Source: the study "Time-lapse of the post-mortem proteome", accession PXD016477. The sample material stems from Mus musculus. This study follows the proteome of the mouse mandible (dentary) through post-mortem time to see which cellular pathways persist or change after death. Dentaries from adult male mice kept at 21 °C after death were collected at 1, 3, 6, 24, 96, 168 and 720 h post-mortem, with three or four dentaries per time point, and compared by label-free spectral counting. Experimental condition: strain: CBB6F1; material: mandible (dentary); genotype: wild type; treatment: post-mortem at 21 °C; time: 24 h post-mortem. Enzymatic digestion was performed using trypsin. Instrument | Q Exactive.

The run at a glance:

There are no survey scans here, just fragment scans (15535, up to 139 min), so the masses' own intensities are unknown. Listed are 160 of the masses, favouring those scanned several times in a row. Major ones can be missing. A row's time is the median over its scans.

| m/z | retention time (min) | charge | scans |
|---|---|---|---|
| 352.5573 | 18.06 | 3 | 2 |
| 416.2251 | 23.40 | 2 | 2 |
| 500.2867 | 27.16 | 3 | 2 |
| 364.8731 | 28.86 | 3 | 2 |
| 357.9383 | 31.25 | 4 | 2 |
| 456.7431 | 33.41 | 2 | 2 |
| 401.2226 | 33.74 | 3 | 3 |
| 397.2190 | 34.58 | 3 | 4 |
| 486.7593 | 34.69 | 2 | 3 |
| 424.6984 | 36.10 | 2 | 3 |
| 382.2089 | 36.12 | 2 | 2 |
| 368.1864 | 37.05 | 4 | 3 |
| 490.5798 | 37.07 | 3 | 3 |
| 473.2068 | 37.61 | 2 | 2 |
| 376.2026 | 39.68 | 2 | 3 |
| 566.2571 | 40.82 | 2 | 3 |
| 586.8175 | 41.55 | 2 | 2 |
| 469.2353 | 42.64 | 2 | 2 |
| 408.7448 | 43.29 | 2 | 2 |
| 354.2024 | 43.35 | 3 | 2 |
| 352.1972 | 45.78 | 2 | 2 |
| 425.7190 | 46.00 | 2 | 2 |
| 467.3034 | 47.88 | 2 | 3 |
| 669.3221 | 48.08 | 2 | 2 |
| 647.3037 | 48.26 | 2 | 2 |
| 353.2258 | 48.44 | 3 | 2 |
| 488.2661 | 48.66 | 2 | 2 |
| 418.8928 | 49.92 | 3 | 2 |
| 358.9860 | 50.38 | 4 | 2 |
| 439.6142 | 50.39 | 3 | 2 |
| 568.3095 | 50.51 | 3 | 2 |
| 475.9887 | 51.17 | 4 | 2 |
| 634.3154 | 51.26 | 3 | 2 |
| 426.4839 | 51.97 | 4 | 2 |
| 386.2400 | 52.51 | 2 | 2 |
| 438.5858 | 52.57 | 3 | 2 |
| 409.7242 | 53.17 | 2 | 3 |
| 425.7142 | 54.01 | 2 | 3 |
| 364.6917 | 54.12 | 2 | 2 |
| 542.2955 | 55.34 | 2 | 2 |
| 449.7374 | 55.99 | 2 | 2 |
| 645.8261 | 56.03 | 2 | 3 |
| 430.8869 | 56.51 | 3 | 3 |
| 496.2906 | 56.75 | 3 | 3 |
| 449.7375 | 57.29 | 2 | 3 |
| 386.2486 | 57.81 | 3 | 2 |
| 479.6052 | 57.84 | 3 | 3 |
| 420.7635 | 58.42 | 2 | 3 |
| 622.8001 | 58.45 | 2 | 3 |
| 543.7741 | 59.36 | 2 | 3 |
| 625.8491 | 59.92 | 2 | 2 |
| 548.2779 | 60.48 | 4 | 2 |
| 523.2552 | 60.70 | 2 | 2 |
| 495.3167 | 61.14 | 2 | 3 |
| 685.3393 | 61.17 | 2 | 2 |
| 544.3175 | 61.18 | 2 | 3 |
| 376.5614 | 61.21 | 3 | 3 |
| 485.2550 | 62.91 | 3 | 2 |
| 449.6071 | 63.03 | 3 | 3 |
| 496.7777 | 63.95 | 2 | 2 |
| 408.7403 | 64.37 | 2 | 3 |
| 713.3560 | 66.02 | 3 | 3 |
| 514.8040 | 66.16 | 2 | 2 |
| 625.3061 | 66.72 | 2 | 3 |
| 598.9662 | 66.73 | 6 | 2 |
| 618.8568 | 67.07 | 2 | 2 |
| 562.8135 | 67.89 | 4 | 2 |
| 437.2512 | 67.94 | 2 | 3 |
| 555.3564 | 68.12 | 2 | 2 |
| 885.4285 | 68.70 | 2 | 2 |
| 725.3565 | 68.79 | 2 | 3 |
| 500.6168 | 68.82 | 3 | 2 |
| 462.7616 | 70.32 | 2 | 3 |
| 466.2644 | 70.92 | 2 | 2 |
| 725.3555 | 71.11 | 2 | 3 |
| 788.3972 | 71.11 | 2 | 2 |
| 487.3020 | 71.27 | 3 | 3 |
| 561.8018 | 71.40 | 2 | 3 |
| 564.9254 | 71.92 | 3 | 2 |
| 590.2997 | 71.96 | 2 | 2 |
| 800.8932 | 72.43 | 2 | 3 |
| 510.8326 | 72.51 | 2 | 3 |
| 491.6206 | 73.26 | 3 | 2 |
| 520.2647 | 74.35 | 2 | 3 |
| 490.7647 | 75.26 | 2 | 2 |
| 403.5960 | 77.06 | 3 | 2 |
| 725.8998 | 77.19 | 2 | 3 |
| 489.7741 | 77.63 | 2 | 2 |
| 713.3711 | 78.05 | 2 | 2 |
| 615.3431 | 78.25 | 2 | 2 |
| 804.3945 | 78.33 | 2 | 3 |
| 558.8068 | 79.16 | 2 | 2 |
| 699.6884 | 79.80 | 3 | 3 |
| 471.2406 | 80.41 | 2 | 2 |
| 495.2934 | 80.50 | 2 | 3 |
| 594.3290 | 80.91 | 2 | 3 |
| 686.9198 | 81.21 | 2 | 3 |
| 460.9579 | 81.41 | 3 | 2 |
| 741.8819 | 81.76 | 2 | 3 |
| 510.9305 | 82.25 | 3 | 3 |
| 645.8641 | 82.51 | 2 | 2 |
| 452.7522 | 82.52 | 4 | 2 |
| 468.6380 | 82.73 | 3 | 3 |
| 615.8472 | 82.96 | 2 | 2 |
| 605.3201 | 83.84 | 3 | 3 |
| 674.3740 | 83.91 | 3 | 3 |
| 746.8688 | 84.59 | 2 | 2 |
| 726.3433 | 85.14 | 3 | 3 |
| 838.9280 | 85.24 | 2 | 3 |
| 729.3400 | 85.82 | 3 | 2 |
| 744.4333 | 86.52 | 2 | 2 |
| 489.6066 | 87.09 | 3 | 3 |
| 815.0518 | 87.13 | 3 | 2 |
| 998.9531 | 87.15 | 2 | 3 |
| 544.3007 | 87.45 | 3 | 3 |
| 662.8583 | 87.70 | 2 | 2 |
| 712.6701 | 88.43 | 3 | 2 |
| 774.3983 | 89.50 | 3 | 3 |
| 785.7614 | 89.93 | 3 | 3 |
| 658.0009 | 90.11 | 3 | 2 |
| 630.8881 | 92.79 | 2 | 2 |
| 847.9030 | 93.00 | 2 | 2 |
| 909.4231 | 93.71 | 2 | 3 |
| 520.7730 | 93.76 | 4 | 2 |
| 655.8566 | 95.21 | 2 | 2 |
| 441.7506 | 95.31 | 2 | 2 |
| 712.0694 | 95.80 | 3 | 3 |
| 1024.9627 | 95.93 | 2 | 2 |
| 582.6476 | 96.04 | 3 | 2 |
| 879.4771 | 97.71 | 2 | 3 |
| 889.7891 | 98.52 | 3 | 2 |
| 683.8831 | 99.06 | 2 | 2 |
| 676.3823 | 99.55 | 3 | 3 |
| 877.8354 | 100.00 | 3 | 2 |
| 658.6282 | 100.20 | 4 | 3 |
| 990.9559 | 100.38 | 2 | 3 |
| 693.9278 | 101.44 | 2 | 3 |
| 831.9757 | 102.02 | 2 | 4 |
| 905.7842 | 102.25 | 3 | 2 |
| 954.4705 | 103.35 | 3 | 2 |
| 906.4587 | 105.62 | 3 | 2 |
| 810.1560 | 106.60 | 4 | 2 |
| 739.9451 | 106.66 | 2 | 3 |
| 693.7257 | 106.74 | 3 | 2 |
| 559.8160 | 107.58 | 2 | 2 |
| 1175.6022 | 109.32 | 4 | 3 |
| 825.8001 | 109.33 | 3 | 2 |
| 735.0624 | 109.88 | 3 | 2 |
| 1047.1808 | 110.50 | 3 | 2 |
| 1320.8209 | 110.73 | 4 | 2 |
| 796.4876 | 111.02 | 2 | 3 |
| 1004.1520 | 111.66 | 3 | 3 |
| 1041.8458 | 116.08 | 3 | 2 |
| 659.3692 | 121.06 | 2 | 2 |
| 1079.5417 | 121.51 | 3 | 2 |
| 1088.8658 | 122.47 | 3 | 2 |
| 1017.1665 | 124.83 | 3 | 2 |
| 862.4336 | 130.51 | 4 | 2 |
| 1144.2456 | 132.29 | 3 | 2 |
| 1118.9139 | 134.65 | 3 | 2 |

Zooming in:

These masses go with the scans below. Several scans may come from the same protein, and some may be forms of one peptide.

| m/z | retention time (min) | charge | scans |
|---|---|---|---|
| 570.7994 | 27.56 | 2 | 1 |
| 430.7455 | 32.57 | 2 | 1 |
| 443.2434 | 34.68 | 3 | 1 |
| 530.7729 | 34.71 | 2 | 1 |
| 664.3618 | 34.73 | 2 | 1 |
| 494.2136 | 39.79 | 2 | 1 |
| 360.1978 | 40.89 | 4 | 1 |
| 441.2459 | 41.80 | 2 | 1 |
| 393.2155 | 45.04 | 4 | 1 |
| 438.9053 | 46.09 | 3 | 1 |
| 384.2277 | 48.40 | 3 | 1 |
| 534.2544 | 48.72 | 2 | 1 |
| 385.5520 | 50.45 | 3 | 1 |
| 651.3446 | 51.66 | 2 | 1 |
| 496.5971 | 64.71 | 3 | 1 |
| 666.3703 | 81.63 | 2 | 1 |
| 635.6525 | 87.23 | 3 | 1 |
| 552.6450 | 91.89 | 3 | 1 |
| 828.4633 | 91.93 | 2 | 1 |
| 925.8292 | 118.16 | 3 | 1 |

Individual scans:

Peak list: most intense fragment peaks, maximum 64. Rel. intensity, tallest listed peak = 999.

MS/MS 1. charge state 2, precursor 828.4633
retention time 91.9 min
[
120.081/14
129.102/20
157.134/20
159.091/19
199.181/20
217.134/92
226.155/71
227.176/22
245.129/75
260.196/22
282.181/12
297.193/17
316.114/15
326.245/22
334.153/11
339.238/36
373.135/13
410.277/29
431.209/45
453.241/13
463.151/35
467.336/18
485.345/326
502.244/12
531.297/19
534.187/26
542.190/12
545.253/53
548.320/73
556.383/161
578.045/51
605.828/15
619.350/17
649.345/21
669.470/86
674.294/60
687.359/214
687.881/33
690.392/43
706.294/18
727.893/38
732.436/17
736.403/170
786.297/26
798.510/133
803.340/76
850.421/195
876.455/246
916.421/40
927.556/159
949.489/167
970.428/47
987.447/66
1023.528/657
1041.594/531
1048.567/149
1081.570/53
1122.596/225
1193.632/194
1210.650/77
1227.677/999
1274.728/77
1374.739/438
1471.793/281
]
Annotation:
260.196	y2+ +IK
485.345	y4+ +PK
556.383	y5+ +A
669.470	y6+ +I
798.510	y7+ +E
927.556	y8+ +E
1041.594	y9+ +N
1227.677	y10+ +W
1374.739	y11+ +F
687.881	y11++
1471.793	y12+ +P
736.403	y12++
282.181	b3+ +ALP
987.447	b8+
129.102	y1-H2O+
467.336	y4-H2O+
1210.650	y10-NH3+
605.828	y10-NH3++
727.893	y12-NH3++
970.428	b8-NH3+
157.134	a2+
217.134	int(PF-CO)
226.155	int(PK)
245.129	int(PF)
297.193	int(APK)
334.153	int(FW)
339.238	int(PKI)
373.135	int(NEE)
410.277	int(IAPK)
431.209	int(PFW)
545.253	int(PFWN)
674.294	int(PFWNE)
803.340	int(PFWNEE)
120.081	immonium F
159.091	immonium W
Proposed peptide: ALPFWNEEIAPKIK
Reliability: secure, 99%
Lower-ranked matches: n/a
Source protein: Phosphoglycerate mutase 2 (Pgam2, O70250)

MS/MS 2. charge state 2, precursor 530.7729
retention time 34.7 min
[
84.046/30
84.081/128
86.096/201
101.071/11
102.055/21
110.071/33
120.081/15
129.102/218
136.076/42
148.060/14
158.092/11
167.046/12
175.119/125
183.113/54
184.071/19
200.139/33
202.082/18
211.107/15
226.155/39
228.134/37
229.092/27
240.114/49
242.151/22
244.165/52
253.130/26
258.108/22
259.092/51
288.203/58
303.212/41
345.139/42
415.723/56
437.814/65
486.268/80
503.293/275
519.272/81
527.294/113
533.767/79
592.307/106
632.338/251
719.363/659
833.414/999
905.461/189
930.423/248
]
Annotation:
175.119	y1+ +R
288.203	y2+ +L
503.293	y4+ +NT
632.338	y5+ +E
719.363	y6+ +S
833.414	y7+ +N
228.134	b2+ +IN
158.092	y1-NH3+
486.268	y4-NH3+
930.423	y8-NH3+
211.107	b2-NH3+
200.139	a2+
184.071	int(NS-H2O)
202.082	int(NS)
229.092	int(NN)
345.139	int(ENT)
84.046	immonium E-H2O
86.096	immonium L/I
102.055	immonium E
Proposed peptide: INNSENTLR
Reliability: secure, 99%
Lower-ranked matches: n/a
Source protein: Laminin subunit alpha-4 (Lama4, P97927)

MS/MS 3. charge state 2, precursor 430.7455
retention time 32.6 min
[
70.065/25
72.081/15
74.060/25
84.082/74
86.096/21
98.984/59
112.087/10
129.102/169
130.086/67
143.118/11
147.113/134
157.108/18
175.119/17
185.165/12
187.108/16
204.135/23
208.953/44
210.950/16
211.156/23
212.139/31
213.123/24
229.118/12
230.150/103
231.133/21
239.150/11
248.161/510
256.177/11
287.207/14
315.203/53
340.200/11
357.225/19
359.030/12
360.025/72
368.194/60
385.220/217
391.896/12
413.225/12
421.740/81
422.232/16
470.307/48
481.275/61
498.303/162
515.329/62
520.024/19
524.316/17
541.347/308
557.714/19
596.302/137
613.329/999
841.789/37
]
Annotation:
147.113	y1+ +K
248.161	y2+ +T
229.118	b2+ +DL
385.220	b3+ +R
498.303	b4+ +I
613.329	b5+ +D
129.102	y1-H2O+
130.086	y1-NH3+
230.150	y2-H2O+
231.133	y2-NH3+
368.194	b3-NH3+
481.275	b4-NH3+
596.302	b5-NH3+
357.225	a3+
470.307	a4+
421.740	parent-H2O++
422.232	parent-NH3++
74.060	immonium T
84.082	immonium K-NH3
86.096	immonium L/I
112.087	immonium R-NH3
Proposed peptide: DLRIDTK
Reliability: probable, 95%
Lower-ranked matches: n/a
Source protein: Peptide chain release factor 1-like, mitochondrial (Mtrf1l, Q8BJU9)

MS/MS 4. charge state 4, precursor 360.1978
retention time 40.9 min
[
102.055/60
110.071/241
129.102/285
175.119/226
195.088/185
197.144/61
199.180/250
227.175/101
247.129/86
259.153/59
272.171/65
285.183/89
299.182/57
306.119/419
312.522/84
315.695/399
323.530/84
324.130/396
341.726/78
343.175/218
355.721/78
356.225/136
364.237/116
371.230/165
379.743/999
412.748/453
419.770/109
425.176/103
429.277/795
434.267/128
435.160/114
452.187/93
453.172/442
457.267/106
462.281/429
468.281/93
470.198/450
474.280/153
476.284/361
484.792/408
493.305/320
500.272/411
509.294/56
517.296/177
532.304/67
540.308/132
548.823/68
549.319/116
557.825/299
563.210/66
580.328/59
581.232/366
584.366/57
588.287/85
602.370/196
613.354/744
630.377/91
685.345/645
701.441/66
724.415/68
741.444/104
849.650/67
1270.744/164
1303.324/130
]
Annotation:
175.119	y1+ +R
517.296	y3+ +WR
259.153	y3++
630.377	y4+ +I
315.695	y4++
379.743	y5++ +K
429.277	y6++ +V
493.305	y7++ +Q
557.825	y8++ +E
195.088	b2+ +HG
324.130	b3+ +E
453.172	b4+ +E
581.232	b5+ +Q
500.272	y3-NH3+
613.354	y4-NH3+
741.444	y5-NH3+
371.230	y5-NH3++
484.792	y7-NH3++
548.823	y8-H2O++
549.319	y8-NH3++
306.119	b3-H2O+
435.160	b4-H2O+
425.176	a4+
584.366	int(KIWR)
102.055	immonium E
110.071	immonium H
Proposed peptide: HGEEQVKIWRR
Reliability: secure, 99%
Lower-ranked matches: n/a
Source protein: Phosphoglycerate mutase 2 (Pgam2, O70250)

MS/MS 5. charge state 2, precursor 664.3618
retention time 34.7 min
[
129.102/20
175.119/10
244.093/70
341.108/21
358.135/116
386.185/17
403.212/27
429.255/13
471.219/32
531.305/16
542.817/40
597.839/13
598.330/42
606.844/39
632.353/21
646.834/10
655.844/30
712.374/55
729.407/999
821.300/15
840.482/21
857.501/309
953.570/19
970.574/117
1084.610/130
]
Annotation:
175.119	y1+ +R
403.212	y3+ +PM
531.305	y4+ +K
632.353	y5+ +T
729.407	y6+ +P
857.501	y7+ +K
429.255	y7++
542.817	y9++ +NL
606.844	y10++ +Q
244.093	b2+ +DQ
358.135	b3+ +N
471.219	b4+ +L
386.185	y3-NH3+
712.374	y6-NH3+
840.482	y7-NH3+
597.839	y10-H2O++
598.330	y10-NH3++
341.108	b3-NH3+
655.844	parent-NH3++
Proposed peptide: DQNLKPTKPMR
Reliability: secure, 99%
Lower-ranked matches: n/a
Source protein: Phosphoglycerate mutase 2 (Pgam2, O70250)

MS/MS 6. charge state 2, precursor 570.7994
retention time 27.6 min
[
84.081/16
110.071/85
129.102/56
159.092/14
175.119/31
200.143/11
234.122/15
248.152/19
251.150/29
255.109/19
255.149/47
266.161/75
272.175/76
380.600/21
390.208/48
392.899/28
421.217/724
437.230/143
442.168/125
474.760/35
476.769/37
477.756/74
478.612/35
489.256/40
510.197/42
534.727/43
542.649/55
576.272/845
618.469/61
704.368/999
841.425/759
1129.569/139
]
Annotation: none made
Proposed peptide: no confident match

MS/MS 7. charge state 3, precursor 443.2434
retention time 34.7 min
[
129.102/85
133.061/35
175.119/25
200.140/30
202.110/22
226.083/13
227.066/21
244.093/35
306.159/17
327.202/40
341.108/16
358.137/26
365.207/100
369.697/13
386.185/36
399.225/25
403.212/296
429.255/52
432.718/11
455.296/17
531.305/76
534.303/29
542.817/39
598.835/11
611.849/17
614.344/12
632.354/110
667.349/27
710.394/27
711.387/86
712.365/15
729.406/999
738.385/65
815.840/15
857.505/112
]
Same neutral mass as scan 5, at another charge and at about the same time. Recurring here: scan 5's y1+, y3+, y4+, y5+, y6+, y7+, y7++ and y9++.
Annotation:
175.119	y1+ +R
306.159	y2+ +M
403.212	y3+ +P
202.110	y3++
531.305	y4+ +K
632.354	y5+ +T
729.406	y6+ +P
365.207	y6++
857.505	y7+ +K
429.255	y7++
542.817	y9++ +NL
244.093	b2+ +DQ
358.137	b3+ +N
386.185	y3-NH3+
614.344	y5-H2O+
534.303	y9-NH3++
226.083	b2-H2O+
227.066	b2-NH3+
341.108	b3-NH3+
327.202	int(KPT)
455.296	int(KPTK)
Proposed peptide: DQNLKPTKPMR
Reliability: secure, 99%
Lower-ranked matches: n/a
Source protein: Phosphoglycerate mutase 2 (Pgam2, O70250)

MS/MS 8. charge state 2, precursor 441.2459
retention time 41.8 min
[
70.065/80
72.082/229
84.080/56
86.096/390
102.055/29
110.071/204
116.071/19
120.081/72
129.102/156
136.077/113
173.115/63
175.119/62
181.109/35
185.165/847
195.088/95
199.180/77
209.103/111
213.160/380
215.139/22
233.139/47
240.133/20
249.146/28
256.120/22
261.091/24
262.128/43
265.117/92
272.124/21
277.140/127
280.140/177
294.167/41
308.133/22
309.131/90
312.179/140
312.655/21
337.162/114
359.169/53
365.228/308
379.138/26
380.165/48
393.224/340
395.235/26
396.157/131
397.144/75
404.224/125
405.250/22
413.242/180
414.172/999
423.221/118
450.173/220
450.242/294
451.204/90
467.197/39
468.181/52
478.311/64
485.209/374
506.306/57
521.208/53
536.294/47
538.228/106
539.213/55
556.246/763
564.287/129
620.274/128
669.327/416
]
Annotation:
414.172	y4+
485.209	y5+ +A
556.246	y6+ +A
669.327	y7+ +I
213.160	b2+ +VL
396.157	y4-H2O+
397.144	y4-NH3+
467.197	y5-H2O+
468.181	y5-NH3+
185.165	a2+
181.109	int(AH-CO)
195.088	int(HG)
209.103	int(AH)
280.140	int(AAH)
309.131	int(HGN)
337.162	int(AAHG)
380.165	int(AHGN)
393.224	int(IAAH)
72.082	immonium V
86.096	immonium L/I
110.071	immonium H
Proposed peptide: VLIAAHGNS
Reliability: secure, 98%
Lower-ranked matches: n/a
Source protein: Phosphoglycerate mutase 2 (Pgam2, O70250) (or a close relative)

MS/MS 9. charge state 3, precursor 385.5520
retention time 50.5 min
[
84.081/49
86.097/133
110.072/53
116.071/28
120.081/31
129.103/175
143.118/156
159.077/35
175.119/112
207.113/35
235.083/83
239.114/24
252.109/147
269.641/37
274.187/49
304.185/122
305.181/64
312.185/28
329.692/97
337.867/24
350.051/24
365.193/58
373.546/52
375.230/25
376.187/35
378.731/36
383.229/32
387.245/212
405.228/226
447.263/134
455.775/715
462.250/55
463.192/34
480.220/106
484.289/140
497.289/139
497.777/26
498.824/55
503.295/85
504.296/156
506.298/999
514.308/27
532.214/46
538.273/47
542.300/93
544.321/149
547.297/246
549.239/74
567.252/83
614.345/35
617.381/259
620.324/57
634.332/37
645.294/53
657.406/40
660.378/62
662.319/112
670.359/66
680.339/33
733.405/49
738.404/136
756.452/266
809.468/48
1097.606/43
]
Annotation:
175.119	y1+ +R
274.187	y2+ +V
405.228	y3+ +M
504.296	y4+ +V
617.381	y5+ +L
387.245	y6++ +R
455.775	y7++ +H
304.185	y7+++
506.298	y8++ +T
337.867	y8+++
538.273	b4+
269.641	b4++
756.452	y6-NH3+
378.731	y6-NH3++
447.263	y7-NH3++
497.289	y8-H2O++
634.332	b5-NH3+
733.405	b6-NH3+
116.071	a1+
239.114	int(TH)
86.097	immonium L/I
110.072	immonium H
Proposed peptide: (ac)-TTHRLVMVR
Reliability: secure, 99%
Lower-ranked matches: n/a
Source protein: Phosphoglycerate mutase 2 (Pgam2, O70250)

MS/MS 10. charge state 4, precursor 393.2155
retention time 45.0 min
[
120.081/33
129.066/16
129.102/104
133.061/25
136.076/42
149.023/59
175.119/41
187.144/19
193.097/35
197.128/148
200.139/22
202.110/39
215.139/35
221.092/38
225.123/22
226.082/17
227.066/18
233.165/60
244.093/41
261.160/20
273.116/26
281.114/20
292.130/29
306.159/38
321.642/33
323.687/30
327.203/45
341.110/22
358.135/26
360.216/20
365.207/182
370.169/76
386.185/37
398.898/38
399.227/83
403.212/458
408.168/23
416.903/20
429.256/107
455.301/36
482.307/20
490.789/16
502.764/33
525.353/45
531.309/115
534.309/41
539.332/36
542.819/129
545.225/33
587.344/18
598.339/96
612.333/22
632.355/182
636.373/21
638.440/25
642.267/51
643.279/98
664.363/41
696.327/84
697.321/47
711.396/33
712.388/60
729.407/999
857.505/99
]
Against scan 5, the neutral mass is about 242.12 Da heavier. Recurring here: scan 5's y1+, y3+, y4+, y5+, y6+, y7+, y7++ and y9++.
Annotation:
175.119	y1+ +R
306.159	y2+ +M
403.212	y3+ +P
202.110	y3++
531.309	y4+ +K
632.355	y5+ +T
729.407	y6+ +P
365.207	y6++
857.505	y7+ +K
429.256	y7++
542.819	y9++ +NL
664.363	y11++ +DQ
386.185	y3-NH3+
711.396	y6-H2O+
712.388	y6-NH3+
534.309	y9-NH3++
598.339	y10-NH3++
225.123	b2-H2O+
696.327	b6-NH3+
215.139	a2+
244.093	int(DQ)
327.203	int(KPT)
358.135	int(DQN)
455.301	int(KPTK)
Proposed peptide: ELDQNLKPTKPMR
Reliability: secure, 99%
Lower-ranked matches: n/a
Source protein: Phosphoglycerate mutase 2 (Pgam2, O70250)

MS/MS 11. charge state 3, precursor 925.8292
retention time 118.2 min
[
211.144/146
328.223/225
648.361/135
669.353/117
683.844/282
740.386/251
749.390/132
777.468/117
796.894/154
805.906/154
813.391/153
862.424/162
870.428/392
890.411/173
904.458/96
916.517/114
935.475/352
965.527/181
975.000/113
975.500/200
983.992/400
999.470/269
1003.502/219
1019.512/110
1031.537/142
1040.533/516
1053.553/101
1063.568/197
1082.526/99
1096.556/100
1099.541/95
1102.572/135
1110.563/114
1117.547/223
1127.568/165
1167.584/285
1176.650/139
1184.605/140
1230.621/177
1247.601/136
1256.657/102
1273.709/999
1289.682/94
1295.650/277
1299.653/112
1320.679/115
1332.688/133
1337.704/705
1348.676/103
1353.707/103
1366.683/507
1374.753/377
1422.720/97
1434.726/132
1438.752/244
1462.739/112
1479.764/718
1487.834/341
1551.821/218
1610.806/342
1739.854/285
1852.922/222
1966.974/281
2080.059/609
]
Annotation:
328.223	y3+ +PIV
777.468	b7+
965.527	b9+ +GM
1167.584	b11+ +SD
1295.650	b12+ +Q
1366.683	b13+ +A
683.844	b13++
1479.764	b14+ +I
740.386	b14++
1610.806	b15+ +M
805.906	b15++
1739.854	b16+ +E
870.428	b16++
1852.922	b17+ +L
1966.974	b18+ +N
983.992	b18++
2080.059	b19+ +L
1040.533	b19++
1348.676	b13-H2O+
1462.739	b14-NH3+
796.894	b15-H2O++
1031.537	b19-H2O++
211.144	int(LP)
Proposed peptide: GIVKHLEGMSDQAIMELNLPTGIPIV
Reliability: probable, 90%
Lower-ranked matches: n/a
Source protein: Phosphoglycerate mutase 2 (Pgam2, O70250)

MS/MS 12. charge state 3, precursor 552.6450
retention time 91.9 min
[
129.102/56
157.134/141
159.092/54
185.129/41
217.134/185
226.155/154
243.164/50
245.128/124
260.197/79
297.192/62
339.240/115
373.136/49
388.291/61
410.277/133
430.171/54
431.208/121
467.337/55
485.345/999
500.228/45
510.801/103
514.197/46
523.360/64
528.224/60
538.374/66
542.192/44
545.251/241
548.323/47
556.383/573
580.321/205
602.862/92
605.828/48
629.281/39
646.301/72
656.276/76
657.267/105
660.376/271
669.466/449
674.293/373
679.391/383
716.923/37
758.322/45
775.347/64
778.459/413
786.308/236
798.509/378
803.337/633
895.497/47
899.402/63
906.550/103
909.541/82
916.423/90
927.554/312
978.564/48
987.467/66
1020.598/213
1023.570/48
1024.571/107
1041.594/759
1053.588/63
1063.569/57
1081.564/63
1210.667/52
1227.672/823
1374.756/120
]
Same neutral mass as scan 1, at another charge and at about the same time. Recurring here: that scan's y2+, y4+, y5+, y6+, y7+, y8+, y9+ and y10+.
Annotation:
260.197	y2+ +IK
388.291	y3+ +K
485.345	y4+ +P
556.383	y5+ +A
669.466	y6+ +I
798.509	y7+ +E
927.554	y8+ +E
1041.594	y9+ +N
1227.672	y10+ +W
185.129	b2+ +AL
987.467	b8+
129.102	y1-H2O+
467.337	y4-H2O+
909.541	y8-H2O+
1024.571	y9-NH3+
605.828	y10-NH3++
157.134	a2+
217.134	int(PF-CO)
226.155	int(PK)
245.128	int(PF)
297.192	int(APK)
339.240	int(PKI)
373.136	int(NEE)
410.277	int(IAPK)
430.171	int(WNE)
431.208	int(PFW)
545.251	int(PFWN)
674.293	int(PFWNE)
803.337	int(PFWNEE)
159.092	immonium W
Proposed peptide: ALPFWNEEIAPKIK
Reliability: secure, 99%
Lower-ranked matches: n/a
Source protein: Phosphoglycerate mutase 2 (Pgam2, O70250)

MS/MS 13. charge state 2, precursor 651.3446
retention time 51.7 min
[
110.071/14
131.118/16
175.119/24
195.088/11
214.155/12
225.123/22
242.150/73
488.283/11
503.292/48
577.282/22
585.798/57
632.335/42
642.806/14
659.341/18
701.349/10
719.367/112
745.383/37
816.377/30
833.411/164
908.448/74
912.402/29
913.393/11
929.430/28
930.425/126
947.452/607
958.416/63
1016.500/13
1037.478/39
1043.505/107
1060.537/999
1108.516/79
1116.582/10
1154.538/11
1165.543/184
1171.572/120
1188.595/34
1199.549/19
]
Relative to scan 2, this peptide measures about 241.14 Da heavier. Shared peaks include that scan's y1+, y4+, y5+, y6+ and y7+.
Annotation:
175.119	y1+ +R
503.292	y4+ +NTL
632.335	y5+ +E
719.367	y6+ +S
833.411	y7+ +N
947.452	y8+ +N
1060.537	y9+ +I
1188.595	y10+ +Q
242.150	b2+ +IQ
816.377	y7-NH3+
930.425	y8-NH3+
1043.505	y9-NH3+
1171.572	y10-NH3+
585.798	y10-H2O++
225.123	b2-NH3+
214.155	a2+
Proposed peptide: IQINNSENTLR
Reliability: secure, 99%
Lower-ranked matches: n/a
Source protein: Laminin subunit alpha-4 (Lama4, P97927)

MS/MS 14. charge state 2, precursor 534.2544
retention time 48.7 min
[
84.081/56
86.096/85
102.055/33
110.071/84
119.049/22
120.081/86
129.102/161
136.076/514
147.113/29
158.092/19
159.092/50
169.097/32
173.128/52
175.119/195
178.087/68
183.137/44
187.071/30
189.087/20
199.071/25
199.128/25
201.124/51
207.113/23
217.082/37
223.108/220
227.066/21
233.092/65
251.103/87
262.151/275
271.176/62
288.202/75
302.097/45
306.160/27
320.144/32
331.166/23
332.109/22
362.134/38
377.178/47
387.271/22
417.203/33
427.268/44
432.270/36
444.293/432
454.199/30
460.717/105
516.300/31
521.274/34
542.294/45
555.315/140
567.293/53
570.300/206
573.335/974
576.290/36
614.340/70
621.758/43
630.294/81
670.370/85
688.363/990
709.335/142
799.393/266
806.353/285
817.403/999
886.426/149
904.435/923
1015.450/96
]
Annotation:
175.119	y1+ +R
288.202	y2+ +L
387.271	y3+ +V
444.293	y4+ +G
573.335	y5+ +E
688.363	y6+ +D
817.403	y7+ +E
904.435	y8+ +S
251.103	b2+ +YS
158.092	y1-NH3+
271.176	y2-NH3+
427.268	y4-NH3+
799.393	y7-H2O+
886.426	y8-H2O+
233.092	b2-H2O+
362.134	b3-H2O+
223.108	a2+
187.071	int(EG)
189.087	int(SE-CO)
199.071	int(SE-H2O)
217.082	int(SE)
302.097	int(DEG)
332.109	int(SED)
86.096	immonium L/I
102.055	immonium E
136.076	immonium Y
Proposed peptide: YSEDEGVLR
Reliability: secure, 99%
Lower-ranked matches: n/a
Source protein: Nidogen-2 (Nid2, O88322)

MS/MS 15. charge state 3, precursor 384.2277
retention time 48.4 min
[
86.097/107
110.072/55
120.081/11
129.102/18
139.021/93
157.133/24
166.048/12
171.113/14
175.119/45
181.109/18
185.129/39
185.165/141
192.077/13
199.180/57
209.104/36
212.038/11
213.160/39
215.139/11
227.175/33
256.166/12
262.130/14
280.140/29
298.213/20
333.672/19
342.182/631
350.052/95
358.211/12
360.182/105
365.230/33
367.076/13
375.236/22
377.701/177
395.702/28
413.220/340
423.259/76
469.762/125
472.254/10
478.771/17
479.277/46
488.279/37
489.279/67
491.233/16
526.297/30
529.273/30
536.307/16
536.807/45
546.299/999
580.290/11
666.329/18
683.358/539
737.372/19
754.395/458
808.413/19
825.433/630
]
Against scan 8, the neutral mass is about 269.18 Da heavier. Shared peaks include scan 8's b2+. Moved by the same mass: that scan's y4+ to 683.358 (y6+ here), y5+ to 754.395 (y7+ here), y6+ to 825.433 (y8+ here).
Annotation:
175.119	y1+ +R
375.236	y3+ +SL
489.279	y4+ +N
546.299	y5+ +G
683.358	y6+ +H
342.182	y6++
754.395	y7+ +A
377.701	y7++
825.433	y8+ +A
413.220	y8++
469.762	y9++ +I
213.160	b2+ +VL
358.211	y3-NH3+
472.254	y4-NH3+
529.273	y5-NH3+
666.329	y6-NH3+
333.672	y6-NH3++
737.372	y7-NH3+
808.413	y8-NH3+
185.165	a2+
157.133	int(IA-CO)
181.109	int(AH-CO)
185.129	int(IA)
199.180	int(LI-CO)
209.104	int(AH)
227.175	int(LI)
256.166	int(IAA)
280.140	int(AAH)
298.213	int(LIA)
86.097	immonium L/I
110.072	immonium H
Proposed peptide: VLIAAHGNSLR
Reliability: secure, 99%
Lower-ranked matches: n/a
Source protein: Phosphoglycerate mutase 2 (Pgam2, O70250) (or a close relative)

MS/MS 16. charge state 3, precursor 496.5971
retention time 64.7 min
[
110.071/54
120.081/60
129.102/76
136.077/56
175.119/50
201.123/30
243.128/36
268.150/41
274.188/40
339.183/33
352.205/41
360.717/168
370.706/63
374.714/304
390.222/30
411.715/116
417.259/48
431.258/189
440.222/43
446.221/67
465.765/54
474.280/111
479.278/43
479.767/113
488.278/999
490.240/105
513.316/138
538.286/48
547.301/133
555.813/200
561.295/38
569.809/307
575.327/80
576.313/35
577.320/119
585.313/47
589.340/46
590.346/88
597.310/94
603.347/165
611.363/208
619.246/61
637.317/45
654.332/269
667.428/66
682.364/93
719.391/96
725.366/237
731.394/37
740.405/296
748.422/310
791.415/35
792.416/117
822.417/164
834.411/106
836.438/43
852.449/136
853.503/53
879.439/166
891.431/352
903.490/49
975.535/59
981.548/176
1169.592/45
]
Annotation:
611.363	b5+
748.422	b6+ +H
374.714	b6++
431.258	b7++ +L
488.278	b8++ +N
569.809	b9++ +Y
731.394	b6-NH3+
479.278	b8-H2O++
479.767	b8-NH3++
561.295	b9-NH3++
110.071	immonium H
120.081	immonium F
136.077	immonium Y
Proposed peptide: RVIQNHLNYPFS
Reliability: favoured, 70%
Lower-ranked matches: n/a
Source protein: Nidogen-2 (Nid2, O88322), if the peptide is right

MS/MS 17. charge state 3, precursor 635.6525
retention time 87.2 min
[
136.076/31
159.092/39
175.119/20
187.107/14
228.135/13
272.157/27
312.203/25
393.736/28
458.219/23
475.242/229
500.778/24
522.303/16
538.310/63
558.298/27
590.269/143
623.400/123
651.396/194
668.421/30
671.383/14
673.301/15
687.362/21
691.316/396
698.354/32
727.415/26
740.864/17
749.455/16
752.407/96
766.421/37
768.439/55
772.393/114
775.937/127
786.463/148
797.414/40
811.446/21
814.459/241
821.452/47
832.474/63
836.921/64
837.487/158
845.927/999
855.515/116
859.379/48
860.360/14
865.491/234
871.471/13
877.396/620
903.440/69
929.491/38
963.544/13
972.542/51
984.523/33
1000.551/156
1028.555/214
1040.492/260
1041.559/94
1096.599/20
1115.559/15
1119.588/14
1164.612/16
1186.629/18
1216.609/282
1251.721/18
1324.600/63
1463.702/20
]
Annotation:
175.119	y1+ +R
475.242	y3+ +WN
590.269	y4+ +D
691.316	y5+ +T
877.396	y6+ +W
1324.600	y10+
740.864	y11++ +R
845.927	y13++ +PI
903.440	y14++ +D
752.407	b7+
865.491	b8+ +L
1028.555	b9+ +Y
458.219	y3-NH3+
673.301	y5-H2O+
859.379	y6-H2O+
836.921	y13-H2O++
187.107	a2+
228.135	int(NL)
538.310	int(PIRGN)
651.396	int(PIRGNL)
136.076	immonium Y
159.092	immonium W
Proposed peptide: VDPIRGNLYWTDWNR
Reliability: secure, 99%
Lower-ranked matches: n/a
Source protein: Nidogen-2 (Nid2, O88322)

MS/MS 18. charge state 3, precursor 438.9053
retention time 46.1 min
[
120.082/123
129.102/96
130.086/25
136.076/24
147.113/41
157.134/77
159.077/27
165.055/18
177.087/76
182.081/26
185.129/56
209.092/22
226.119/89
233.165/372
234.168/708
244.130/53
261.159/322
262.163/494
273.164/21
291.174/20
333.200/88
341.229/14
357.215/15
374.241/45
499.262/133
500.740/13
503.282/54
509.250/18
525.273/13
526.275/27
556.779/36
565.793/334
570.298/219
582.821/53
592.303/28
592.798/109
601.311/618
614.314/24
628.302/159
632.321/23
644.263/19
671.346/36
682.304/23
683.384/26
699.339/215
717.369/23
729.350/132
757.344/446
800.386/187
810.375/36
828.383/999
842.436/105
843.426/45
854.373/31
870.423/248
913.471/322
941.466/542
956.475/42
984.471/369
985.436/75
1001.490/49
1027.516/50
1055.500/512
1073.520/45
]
Annotation: none made
Proposed peptide: unidentified

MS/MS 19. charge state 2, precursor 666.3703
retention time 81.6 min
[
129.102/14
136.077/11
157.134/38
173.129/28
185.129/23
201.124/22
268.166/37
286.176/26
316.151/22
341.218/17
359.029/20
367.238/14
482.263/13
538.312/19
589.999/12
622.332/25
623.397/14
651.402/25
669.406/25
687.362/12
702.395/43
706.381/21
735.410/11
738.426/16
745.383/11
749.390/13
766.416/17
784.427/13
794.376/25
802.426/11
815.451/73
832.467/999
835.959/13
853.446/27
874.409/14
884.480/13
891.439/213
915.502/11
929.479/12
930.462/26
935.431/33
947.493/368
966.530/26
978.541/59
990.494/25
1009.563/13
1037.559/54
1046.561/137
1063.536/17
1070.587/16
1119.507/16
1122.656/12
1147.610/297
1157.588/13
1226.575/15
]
Annotation:
622.332	y5+
735.410	y6+ +I
832.467	y7+ +P
947.493	y8+ +D
1046.561	y9+ +V
1147.610	y10+ +T
185.129	b2+ +AI
286.176	b3+ +T
929.479	y8-H2O+
930.462	y8-NH3+
268.166	b3-H2O+
367.238	b4-H2O+
482.263	b5-H2O+
157.134	a2+
173.129	int(TV-CO)
201.124	int(TV)
316.151	int(TVD)
538.312	int(PIRGN)
136.077	immonium Y
Proposed peptide: AITVDPIRGNLY
Reliability: secure, 99%
Lower-ranked matches: n/a
Source protein: Nidogen-2 (Nid2, O88322)

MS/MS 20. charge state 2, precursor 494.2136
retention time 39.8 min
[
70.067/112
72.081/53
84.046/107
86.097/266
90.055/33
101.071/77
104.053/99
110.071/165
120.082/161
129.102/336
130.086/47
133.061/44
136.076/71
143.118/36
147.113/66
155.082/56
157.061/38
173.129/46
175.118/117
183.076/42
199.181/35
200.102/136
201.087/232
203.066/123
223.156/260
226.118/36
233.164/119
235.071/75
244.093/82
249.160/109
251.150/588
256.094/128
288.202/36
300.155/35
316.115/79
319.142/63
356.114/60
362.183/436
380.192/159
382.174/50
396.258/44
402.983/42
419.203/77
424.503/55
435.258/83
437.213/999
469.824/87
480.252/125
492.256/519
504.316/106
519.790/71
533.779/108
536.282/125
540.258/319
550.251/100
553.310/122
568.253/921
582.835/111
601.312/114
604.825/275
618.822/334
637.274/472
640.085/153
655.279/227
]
Annotation:
90.055	y1+ +A
251.150	b2+ +HL
380.192	b3+ +E
437.213	b4+ +G
568.253	b5+ +M
655.279	b6+ +S
200.102	y2-H2O+
201.087	y2-NH3+
316.115	y3-NH3+
362.183	b3-H2O+
419.203	b4-H2O+
637.274	b6-H2O+
319.142	b6-H2O++
223.156	a2+
540.258	a5+
203.066	int(SD)
244.093	int(DQ)
300.155	int(LEG)
84.046	immonium E-H2O
86.097	immonium L/I
101.071	immonium Q
104.053	immonium M
110.071	immonium H
Proposed peptide: HLEGMSDQA
Reliability: secure, 99%
Lower-ranked matches: n/a
Source protein: Phosphoglycerate mutase 2 (Pgam2, O70250)

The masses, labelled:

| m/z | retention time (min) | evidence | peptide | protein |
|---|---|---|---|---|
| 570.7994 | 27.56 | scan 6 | unassigned | - |
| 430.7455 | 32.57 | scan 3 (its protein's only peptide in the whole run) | DLRIDTK | Mtrf1l (rests on one peptide) |
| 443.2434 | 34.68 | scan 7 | DQNLKPTKPMR | Pgam2 |
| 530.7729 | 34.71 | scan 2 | INNSENTLR | Lama4 |
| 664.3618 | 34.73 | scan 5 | DQNLKPTKPMR | Pgam2 |
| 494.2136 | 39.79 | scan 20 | HLEGMSDQA | Pgam2 |
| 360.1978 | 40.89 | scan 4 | HGEEQVKIWRR | Pgam2 |
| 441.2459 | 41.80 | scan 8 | VLIAAHGNS | Pgam2 (or a close relative) |
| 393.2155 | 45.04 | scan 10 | ELDQNLKPTKPMR | Pgam2 |
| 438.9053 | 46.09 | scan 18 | unassigned | - |
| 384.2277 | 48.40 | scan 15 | VLIAAHGNSLR | Pgam2 (or a close relative) |
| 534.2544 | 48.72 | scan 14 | YSEDEGVLR | Nid2 |
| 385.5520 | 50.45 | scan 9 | (ac)-TTHRLVMVR | Pgam2 |
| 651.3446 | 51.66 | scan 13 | IQINNSENTLR | Lama4 |
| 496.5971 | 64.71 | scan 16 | RVIQNHLNYPFS (uncertain) | Nid2, if the peptide is right |
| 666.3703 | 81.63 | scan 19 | AITVDPIRGNLY | Nid2 |
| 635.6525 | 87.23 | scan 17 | VDPIRGNLYWTDWNR | Nid2 |
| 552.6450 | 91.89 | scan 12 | ALPFWNEEIAPKIK | Pgam2 |
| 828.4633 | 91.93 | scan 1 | ALPFWNEEIAPKIK | Pgam2 |
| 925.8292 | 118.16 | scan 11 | GIVKHLEGMSDQAIMELNLPTGIPIV | Pgam2 |

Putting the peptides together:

- Scans 1, 4, 5, 7, 8, 9, 10, 11, 12, 15 and 20: 9 peptides of Phosphoglycerate mutase 2 (Pgam2, O70250). These scans cover residues 2-10, 107-117, 163-176, 181-217 and 219-231 of its 253 residues. 2 of the peptides could also come from a close relative.
- Scans 2 and 13: 2 peptides of Laminin subunit alpha-4 (Lama4, P97927). These scans cover residues 330-340 of its 1816 residues.
- Scans 14, 17 and 19: 3 peptides of Nidogen-2 (Nid2, O88322). These scans cover residues 756-764 and 1261-1278 of its 1403 residues. Scan 16 may belong here too.